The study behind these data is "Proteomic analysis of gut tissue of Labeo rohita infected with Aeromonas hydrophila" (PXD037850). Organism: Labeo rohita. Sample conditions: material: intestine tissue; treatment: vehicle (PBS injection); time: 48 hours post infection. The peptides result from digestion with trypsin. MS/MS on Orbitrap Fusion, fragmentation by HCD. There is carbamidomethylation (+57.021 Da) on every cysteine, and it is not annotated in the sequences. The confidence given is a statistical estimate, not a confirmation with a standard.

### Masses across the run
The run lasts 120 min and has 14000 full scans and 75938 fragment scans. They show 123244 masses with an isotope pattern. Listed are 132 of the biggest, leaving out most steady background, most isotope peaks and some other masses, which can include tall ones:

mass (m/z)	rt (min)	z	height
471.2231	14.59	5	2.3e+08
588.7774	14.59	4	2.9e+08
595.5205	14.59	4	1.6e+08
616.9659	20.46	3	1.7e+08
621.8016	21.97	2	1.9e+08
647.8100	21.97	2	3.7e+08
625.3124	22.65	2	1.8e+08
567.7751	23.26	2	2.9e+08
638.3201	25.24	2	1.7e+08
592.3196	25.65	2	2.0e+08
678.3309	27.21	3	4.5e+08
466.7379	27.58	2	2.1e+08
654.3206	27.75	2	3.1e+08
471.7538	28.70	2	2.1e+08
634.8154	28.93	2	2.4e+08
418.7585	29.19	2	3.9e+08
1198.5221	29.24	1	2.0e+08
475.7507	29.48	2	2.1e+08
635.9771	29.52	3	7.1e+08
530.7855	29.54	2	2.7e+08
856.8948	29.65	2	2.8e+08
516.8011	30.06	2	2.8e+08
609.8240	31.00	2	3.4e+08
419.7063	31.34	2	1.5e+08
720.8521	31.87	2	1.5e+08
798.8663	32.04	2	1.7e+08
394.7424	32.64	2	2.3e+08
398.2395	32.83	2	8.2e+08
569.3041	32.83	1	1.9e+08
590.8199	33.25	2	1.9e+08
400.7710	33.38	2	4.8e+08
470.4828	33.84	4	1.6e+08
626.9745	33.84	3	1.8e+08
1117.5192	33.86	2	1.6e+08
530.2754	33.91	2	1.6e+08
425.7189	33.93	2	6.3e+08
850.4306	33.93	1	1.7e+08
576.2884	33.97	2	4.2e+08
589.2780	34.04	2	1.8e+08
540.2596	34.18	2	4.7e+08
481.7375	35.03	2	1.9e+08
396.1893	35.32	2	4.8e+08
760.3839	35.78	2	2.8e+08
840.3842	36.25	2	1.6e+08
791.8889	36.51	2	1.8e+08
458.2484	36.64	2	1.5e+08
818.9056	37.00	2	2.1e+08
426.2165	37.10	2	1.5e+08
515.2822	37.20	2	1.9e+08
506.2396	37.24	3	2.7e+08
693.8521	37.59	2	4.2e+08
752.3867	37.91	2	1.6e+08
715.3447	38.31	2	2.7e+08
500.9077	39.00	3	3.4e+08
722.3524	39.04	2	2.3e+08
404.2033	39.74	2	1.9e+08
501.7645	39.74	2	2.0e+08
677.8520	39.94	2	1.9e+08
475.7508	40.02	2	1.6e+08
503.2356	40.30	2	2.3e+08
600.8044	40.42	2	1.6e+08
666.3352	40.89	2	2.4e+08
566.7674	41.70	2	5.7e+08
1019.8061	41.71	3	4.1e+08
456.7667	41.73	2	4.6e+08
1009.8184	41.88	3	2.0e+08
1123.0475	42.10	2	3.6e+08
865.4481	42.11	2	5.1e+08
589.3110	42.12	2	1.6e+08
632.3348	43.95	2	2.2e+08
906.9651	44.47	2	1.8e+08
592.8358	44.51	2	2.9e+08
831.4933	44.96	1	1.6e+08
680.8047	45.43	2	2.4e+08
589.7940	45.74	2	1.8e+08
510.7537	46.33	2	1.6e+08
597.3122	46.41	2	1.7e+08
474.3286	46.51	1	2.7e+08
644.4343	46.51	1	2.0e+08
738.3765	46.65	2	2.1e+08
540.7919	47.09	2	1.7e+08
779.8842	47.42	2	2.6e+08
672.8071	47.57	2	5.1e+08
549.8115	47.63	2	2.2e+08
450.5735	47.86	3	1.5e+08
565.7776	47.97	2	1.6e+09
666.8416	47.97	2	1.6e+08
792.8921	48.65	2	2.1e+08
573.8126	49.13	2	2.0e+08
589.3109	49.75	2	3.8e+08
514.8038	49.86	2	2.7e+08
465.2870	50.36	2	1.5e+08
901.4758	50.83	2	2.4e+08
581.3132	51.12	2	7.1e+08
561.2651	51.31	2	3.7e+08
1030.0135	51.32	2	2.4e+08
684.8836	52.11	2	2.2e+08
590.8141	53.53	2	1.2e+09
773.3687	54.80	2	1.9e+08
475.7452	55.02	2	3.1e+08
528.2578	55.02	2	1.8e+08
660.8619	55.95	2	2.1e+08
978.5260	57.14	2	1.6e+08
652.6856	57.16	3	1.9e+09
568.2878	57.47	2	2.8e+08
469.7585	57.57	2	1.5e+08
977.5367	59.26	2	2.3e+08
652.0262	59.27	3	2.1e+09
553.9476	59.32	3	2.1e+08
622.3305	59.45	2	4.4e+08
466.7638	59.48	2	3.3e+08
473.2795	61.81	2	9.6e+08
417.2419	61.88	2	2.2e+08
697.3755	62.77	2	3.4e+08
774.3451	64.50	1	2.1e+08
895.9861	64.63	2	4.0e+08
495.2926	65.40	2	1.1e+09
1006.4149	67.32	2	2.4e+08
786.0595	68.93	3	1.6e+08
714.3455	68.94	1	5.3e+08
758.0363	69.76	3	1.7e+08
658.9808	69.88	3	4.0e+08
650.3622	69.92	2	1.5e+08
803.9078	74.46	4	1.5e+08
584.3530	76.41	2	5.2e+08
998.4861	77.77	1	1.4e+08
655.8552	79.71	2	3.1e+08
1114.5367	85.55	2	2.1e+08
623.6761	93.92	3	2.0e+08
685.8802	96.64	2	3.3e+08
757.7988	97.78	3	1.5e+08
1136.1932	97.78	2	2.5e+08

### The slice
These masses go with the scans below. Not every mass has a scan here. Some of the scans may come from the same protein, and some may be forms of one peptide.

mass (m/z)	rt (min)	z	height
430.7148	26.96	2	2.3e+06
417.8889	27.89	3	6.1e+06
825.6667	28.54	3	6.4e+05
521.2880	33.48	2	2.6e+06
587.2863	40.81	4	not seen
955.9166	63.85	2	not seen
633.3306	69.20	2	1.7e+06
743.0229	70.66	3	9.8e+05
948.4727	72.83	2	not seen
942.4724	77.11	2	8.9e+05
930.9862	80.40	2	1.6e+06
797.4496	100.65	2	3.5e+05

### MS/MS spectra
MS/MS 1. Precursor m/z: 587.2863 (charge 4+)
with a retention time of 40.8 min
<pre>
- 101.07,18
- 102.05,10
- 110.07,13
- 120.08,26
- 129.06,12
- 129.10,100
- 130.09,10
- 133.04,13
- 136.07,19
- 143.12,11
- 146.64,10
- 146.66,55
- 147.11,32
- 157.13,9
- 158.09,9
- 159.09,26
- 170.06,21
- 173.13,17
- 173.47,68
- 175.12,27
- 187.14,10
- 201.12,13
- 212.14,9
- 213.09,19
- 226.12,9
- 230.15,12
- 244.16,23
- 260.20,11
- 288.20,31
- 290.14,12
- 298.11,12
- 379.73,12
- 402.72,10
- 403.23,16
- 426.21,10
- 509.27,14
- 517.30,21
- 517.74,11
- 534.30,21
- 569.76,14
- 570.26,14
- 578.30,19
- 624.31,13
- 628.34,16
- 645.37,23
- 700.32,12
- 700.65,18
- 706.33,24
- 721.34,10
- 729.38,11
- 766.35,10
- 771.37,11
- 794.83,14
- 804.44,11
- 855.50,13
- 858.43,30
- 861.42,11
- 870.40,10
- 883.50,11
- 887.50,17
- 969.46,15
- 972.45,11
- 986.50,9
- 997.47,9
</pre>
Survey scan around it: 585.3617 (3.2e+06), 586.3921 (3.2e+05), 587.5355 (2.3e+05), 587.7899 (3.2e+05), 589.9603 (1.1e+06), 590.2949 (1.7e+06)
Ranked matches: {"TKEEQYDHLDEAEIQKVDR": 0.90}
Peak labels: 175.12 (y1); 706.33 (y17+++); 645.37 (y5); 517.30 (y4); 136.07 (imm Y); 101.07 (imm Q); 887.50 (y7); 628.34 (y5-NH3); 794.83 (b13++); 110.07 (imm H); 379.73 (y6++); 290.14 (y2); 230.15 (b2); 102.05 (imm E); 158.09 (y1-NH3); 212.14 (b2-H2O)

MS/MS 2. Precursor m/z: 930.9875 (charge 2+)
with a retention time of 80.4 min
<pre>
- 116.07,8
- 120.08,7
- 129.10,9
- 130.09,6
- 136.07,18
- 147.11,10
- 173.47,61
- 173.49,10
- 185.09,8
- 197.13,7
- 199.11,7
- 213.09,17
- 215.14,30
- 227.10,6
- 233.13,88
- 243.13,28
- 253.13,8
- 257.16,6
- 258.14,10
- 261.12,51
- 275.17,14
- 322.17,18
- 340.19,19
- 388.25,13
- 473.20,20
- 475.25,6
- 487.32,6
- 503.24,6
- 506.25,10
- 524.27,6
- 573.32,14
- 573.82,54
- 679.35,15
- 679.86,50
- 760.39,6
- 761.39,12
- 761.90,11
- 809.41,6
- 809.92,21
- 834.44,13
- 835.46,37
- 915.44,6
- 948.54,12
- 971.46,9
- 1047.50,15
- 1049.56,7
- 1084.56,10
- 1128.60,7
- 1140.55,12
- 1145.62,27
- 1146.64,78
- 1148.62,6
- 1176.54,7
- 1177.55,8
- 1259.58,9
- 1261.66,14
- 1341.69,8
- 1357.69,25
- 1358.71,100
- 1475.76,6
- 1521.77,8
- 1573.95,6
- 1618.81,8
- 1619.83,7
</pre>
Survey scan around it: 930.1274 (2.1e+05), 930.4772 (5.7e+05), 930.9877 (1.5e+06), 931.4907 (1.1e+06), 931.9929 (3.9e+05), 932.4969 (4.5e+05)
Ranked matches: {"ELPYPDPTIGQYVIQK": 0.99}
Peak labels: 1358.71 (y12); 233.13 (internal-PY-CO); 1146.64 (y10); 573.82 (y10++); 261.12 (internal-PY); 679.86 (y12++); 835.46 (y7); 215.14 (a2); 243.13 (b2); 809.92 (y14++); 473.20 (internal-PYPD); 340.19 (b3); 136.07 (imm Y); 322.17 (b3-H2O); 213.09 (internal-PD); 275.17 (y2); 1261.66 (y11); 388.25 (y3); 761.39 (y13++); 948.54 (y8); 147.11 (y1); 258.14 (y2-NH3); 129.10 (y1-H2O); 1521.77 (y13); 1341.69 (y12-NH3); 185.09 (internal-PD-CO); 1618.81 (y14); 199.11 (internal-PT); 130.09 (y1-NH3); 257.16 (y2-H2O); 503.24 (b4); 487.32 (y4)

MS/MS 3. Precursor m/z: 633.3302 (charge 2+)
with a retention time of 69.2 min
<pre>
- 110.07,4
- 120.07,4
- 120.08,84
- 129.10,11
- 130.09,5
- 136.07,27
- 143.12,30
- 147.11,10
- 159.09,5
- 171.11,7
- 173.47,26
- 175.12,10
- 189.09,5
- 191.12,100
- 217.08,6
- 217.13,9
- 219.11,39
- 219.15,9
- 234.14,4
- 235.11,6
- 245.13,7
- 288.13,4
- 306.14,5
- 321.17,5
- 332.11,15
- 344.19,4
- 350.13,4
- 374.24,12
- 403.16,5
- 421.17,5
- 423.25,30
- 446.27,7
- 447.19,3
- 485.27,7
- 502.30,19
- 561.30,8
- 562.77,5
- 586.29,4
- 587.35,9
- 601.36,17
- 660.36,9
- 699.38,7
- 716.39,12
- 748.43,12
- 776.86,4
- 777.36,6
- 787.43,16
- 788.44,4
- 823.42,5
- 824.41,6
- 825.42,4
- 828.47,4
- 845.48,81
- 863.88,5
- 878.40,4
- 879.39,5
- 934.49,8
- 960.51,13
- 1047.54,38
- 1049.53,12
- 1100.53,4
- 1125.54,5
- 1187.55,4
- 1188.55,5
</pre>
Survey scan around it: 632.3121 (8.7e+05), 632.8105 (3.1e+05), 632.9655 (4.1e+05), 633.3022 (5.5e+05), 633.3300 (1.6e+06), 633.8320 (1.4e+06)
Ranked matches: {"AFSDPFVQNLK": 0.99}
Peak labels: 191.12 (a2); 120.08 (imm F); 845.48 (y7); 219.11 (b2); 1047.54 (y9); 423.25 (y7++); 502.30 (y4); 601.36 (y5); 960.51 (y8); 374.24 (y3); 748.43 (y6); 129.10 (y1-H2O); 147.11 (y1); 217.13 (internal-PF-CO); 699.38 (internal-PFVQNL); 245.13 (internal-PF); 485.27 (y4-NH3); 130.09 (y1-NH3); 306.14 (b3); 403.16 (b4-H2O); 421.17 (b4); 344.19 (internal-PFV); 350.13 (internal-FSD); 288.13 (b3-H2O)

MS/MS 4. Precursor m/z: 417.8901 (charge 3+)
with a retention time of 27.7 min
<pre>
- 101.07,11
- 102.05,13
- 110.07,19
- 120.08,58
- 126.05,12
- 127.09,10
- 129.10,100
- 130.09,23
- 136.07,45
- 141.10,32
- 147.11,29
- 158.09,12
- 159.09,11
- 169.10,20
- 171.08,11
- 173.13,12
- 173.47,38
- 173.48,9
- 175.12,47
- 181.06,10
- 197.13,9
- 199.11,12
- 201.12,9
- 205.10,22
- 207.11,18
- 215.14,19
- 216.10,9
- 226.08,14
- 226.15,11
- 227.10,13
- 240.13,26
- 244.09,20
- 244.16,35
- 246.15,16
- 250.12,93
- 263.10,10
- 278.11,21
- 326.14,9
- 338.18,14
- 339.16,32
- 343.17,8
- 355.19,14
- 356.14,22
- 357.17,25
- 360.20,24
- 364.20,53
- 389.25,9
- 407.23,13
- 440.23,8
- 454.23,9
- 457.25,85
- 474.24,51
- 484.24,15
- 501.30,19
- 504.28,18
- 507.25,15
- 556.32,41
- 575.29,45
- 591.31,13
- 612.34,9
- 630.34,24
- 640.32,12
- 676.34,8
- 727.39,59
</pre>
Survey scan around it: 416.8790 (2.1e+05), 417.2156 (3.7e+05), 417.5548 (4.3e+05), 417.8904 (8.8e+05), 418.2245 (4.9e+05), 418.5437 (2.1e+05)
Ranked matches: {"QDLPAPEEKPK": 0.99}
Peak labels: 129.10 (y1-H2O); 727.39 (y6); 364.20 (y6++); 244.16 (y2); 339.16 (b3-H2O); 147.11 (y1); 357.17 (b3); 630.34 (y5); 130.09 (y1-NH3); 356.14 (internal-PEE); 244.09 (b2); 501.30 (y4); 507.25 (b5-H2O); 484.24 (internal-PEEK); 226.08 (b2-H2O); 355.19 (y6-H2O++); 102.05 (imm E); 226.15 (y2-H2O); 101.07 (a1); 216.10 (a2); 454.23 (b4); 612.34 (y5-H2O)
Probably mixed in: KIFDATTNNAR (3+, m/z 417.55): 175.12 (y1); 246.15 (y2); 360.20 (y3); 389.25 (b3); 474.24 (y4); 504.28 (b4); 575.29 (y5)

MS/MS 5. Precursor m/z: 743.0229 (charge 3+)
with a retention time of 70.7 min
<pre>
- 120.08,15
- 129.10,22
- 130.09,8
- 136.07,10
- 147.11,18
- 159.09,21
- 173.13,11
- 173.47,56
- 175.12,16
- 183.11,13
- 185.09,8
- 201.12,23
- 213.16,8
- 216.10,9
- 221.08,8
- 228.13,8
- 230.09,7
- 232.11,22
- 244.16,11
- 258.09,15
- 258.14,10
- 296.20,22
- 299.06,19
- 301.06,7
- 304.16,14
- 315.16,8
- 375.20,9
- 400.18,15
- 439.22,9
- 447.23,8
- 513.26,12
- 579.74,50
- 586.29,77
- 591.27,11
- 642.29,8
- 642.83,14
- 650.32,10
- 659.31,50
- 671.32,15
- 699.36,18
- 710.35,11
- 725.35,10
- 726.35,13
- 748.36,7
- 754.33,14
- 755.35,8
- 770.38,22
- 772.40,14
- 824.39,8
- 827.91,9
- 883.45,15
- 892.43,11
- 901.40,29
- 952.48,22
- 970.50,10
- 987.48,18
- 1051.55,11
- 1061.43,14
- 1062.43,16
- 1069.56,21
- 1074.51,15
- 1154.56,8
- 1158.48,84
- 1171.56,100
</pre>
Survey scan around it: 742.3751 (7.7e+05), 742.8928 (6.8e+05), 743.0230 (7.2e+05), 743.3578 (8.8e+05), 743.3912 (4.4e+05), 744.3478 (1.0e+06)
Ranked matches: {"KPVADCVISVPCFYTDAER": 0.99}
Peak labels: 1158.48 (y9); 579.74 (y9++); 901.40 (y7); 770.38 (b7); 952.48 (b9-H2O); 1069.56 (b10); 175.12 (y1); 1062.43 (y8 M+1); 671.32 (b6); 120.08 (imm F); 1061.43 (y8); 754.33 (y6); 304.16 (y2); 1051.55 (b10-H2O); 591.27 (y5); 970.50 (b9); 136.07 (imm Y); 375.20 (y3); 642.29 (internal-PVADCV)

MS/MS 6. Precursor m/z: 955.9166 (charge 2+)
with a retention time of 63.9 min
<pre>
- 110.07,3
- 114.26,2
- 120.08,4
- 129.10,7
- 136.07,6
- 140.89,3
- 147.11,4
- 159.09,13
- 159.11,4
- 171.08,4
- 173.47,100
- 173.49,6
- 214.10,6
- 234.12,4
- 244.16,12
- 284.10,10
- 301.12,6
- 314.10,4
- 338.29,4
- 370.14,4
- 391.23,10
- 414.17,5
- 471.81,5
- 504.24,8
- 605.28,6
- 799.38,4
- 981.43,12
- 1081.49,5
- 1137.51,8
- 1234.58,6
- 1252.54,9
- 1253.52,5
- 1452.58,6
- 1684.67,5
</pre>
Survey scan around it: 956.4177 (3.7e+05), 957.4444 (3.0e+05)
Ranked matches: {"WNSAAEDGVSDCEVFPK": 0.90}
Peak labels: 159.09 (imm W); 981.43 (y8); 244.16 (y2); 391.23 (y3); 284.10 (b2-NH3); 1252.54 (y11); 1137.51 (y10); 129.10 (y1-H2O); 120.08 (imm F); 370.14 (b3-H2O); 147.11 (y1)

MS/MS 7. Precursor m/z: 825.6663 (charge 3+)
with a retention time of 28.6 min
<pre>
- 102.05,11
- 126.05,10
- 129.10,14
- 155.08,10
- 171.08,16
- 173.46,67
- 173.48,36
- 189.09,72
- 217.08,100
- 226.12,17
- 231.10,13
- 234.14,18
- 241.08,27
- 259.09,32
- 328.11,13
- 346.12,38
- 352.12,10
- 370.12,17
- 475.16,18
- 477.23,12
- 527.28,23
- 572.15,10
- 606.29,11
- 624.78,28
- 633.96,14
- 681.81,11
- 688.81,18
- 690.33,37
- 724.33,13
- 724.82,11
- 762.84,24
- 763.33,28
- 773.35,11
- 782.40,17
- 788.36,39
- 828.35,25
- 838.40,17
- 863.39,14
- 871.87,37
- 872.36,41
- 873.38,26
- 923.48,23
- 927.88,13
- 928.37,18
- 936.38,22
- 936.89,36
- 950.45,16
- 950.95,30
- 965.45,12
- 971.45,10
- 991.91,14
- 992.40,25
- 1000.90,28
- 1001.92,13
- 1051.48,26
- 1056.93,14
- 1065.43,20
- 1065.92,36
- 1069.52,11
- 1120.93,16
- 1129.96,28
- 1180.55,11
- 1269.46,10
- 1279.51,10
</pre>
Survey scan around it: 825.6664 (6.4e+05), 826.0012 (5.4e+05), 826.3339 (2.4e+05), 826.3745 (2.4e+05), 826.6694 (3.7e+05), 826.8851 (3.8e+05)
Ranked matches: {"SEEEEESMDTEQSTEKENESK": 0.99}
Peak labels: 217.08 (b2); 189.09 (a2); 346.12 (b3); 871.87 (y15++); 936.89 (y16++ M+1); 1065.92 (y18++ M+1); 1129.96 (y19++); 1000.90 (y17++); 1051.48 (y9); 828.35 (y14++); 992.40 (y17-NH3++); 762.84 (y13++); 936.38 (y16++); 1065.43 (y18++); 475.16 (b4); 234.14 (y2); 928.37 (y16-NH3++ M+1); 1120.93 (y19-H2O++); 863.39 (y7); 1056.93 (y18-NH3++); 991.91 (y17-H2O++); 129.10 (y1-H2O); 927.88 (y16-NH3++); 328.11 (b3-H2O); 477.23 (y4); 102.05 (imm E)

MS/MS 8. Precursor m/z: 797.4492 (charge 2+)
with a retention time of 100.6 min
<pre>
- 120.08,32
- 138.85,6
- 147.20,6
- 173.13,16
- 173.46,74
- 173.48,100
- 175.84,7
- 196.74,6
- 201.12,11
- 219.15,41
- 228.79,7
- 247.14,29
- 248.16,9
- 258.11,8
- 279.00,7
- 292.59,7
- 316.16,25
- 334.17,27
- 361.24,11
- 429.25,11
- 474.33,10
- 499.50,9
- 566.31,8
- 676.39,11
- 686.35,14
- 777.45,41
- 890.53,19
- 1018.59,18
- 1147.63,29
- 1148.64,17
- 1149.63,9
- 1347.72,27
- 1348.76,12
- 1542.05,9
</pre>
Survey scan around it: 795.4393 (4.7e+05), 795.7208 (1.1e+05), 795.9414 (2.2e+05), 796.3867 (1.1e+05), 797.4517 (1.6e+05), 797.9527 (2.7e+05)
Ranked matches: {"VFSIEQITAMLLTK": 0.99}
Peak labels: 777.45 (y7); 219.15 (a2); 120.08 (imm F); 1147.63 (y10); 247.14 (b2); 334.17 (b3); 316.16 (b3-H2O); 890.53 (y8); 1018.59 (y9); 173.13 (internal-SI-CO); 686.35 (b6-H2O); 361.24 (y3); 429.25 (b4-H2O); 201.12 (internal-SI); 474.33 (y4); 248.16 (y2); 258.11 (internal-EQ)

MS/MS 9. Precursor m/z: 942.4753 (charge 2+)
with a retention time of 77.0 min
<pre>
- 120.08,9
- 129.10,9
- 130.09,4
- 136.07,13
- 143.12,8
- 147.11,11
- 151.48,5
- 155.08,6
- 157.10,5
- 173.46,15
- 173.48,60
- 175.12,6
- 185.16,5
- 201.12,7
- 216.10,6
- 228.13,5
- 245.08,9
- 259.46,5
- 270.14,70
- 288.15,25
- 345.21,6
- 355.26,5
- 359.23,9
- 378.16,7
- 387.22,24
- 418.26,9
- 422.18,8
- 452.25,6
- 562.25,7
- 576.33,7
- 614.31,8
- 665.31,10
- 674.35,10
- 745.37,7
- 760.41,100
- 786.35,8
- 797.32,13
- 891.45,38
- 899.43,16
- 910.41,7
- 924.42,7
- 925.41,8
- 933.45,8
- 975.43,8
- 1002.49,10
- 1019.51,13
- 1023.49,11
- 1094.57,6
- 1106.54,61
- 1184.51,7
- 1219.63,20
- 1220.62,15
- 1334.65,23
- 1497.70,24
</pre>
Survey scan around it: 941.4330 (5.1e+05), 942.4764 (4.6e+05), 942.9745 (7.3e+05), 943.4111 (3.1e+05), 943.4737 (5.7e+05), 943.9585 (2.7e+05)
Ranked matches: {"SSLVYDLSQMPSGTTGIK": 0.99}
Peak labels: 760.41 (y8); 270.14 (b3-H2O); 1106.54 (y11); 891.45 (y9); 288.15 (b3); 387.22 (b4); 1497.70 (y14); 1334.65 (y13); 1219.63 (y12); 136.07 (imm Y); 1019.51 (y10); 147.11 (y1); 1002.49 (y10-NH3); 665.31 (b6); 359.23 (a4); 129.10 (y1-H2O); 418.26 (y4); 576.33 (y6); 378.16 (internal-VYD); 201.12 (internal-SL); 216.10 (internal-SQ); 130.09 (y1-NH3)

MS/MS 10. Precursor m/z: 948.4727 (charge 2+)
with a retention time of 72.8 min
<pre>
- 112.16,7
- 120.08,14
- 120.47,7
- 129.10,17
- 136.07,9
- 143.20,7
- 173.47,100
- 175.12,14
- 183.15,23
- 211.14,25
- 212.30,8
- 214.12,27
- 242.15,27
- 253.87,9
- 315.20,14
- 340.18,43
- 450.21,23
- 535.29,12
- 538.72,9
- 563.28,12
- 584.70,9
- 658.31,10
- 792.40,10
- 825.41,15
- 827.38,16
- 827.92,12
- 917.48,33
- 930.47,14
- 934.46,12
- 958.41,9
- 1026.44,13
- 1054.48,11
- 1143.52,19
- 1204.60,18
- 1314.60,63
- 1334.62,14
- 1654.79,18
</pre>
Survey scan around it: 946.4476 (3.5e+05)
Ranked matches: unidentified

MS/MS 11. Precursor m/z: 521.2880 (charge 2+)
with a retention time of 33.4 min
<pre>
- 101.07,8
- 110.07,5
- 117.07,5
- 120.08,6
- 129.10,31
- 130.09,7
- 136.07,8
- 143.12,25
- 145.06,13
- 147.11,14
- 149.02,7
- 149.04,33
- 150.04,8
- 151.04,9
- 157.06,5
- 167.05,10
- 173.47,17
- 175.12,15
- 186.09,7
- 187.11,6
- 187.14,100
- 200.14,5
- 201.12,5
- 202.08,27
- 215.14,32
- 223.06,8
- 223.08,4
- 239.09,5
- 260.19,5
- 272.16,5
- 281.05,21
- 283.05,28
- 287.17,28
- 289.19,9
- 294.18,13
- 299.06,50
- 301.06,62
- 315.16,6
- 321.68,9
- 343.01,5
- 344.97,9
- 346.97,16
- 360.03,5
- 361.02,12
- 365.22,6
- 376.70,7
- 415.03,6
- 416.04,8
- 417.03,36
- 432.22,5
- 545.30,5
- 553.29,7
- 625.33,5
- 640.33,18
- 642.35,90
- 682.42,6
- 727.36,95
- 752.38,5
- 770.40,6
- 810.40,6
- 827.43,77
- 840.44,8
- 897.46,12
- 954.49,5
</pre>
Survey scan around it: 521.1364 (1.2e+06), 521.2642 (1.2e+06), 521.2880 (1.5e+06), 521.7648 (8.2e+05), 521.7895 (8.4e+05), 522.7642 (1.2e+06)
Ranked matches: {"TLGQPIQER": 0.99}
Peak labels: 187.14 (a2); 642.35 (y5); 827.43 (y7); 215.14 (b2); 175.12 (y1); 321.68 (y5++); 101.07 (imm Q); 376.70 (y6-H2O++); 810.40 (y7-NH3); 770.40 (y6); 625.33 (y5-NH3); 545.30 (y4); 432.22 (y3); 272.16 (b3)
Probably mixed in: SGGISSSTAFK (2+, m/z 521.26): 145.06 (b2); 147.11 (y1); 202.08 (b3); 294.18 (y2); 315.16 (b4); 365.22 (y3); 553.29 (y5); 640.33 (y6); 727.36 (y7); 840.44 (y8); 897.46 (y9); 954.49 (y10)

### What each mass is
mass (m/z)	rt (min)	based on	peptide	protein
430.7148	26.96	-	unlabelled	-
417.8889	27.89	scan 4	QDLPAPEEKPK	Heat shock 70 kDa 4-like protein (A0A498NTF6)
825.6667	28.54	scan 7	SEEEEESMDTEQSTEKENESK	Heat shock 70 kDa 4-like protein (A0A498NTF6)
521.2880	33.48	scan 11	TLGQPIQER	Heat shock 70 kDa 4-like protein (A0A498NTF6)
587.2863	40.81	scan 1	TKEEQYDHLDEAEIQKVDR	Heat shock 70 kDa 4-like protein (A0A498NTF6)
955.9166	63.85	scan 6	WNSAAEDGVSDCEVFPK	Heat shock 70 kDa 4-like protein (A0A498NTF6)
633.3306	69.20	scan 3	AFSDPFVQNLK	Heat shock 70 kDa 4-like protein (A0A498NTF6)
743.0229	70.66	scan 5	KPVADCVISVPCFYTDAER	Heat shock 70 kDa 4-like protein (A0A498NTF6)
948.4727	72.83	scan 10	unlabelled	-
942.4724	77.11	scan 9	SSLVYDLSQMPSGTTGIK	Heat shock 70 kDa 4-like protein (A0A498NTF6)
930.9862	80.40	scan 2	ELPYPDPTIGQYVIQK	Heat shock 70 kDa 4-like protein (A0A498NTF6)
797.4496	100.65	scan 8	VFSIEQITAMLLTK	Heat shock 70 kDa 4-like protein (A0A498NTF6)

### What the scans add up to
- Scans 1, 2, 3, 4, 5, 6, 7, 8, 9 and 11: 10 peptides of Heat shock 70 kDa 4-like protein (ROHU_014420, A0A498NTF6). These scans cover residues 74-102, 111-124, 135-153, 186-196, 406-422, 451-466, 503-523, 683-691 and 721-739 of its 841 residues.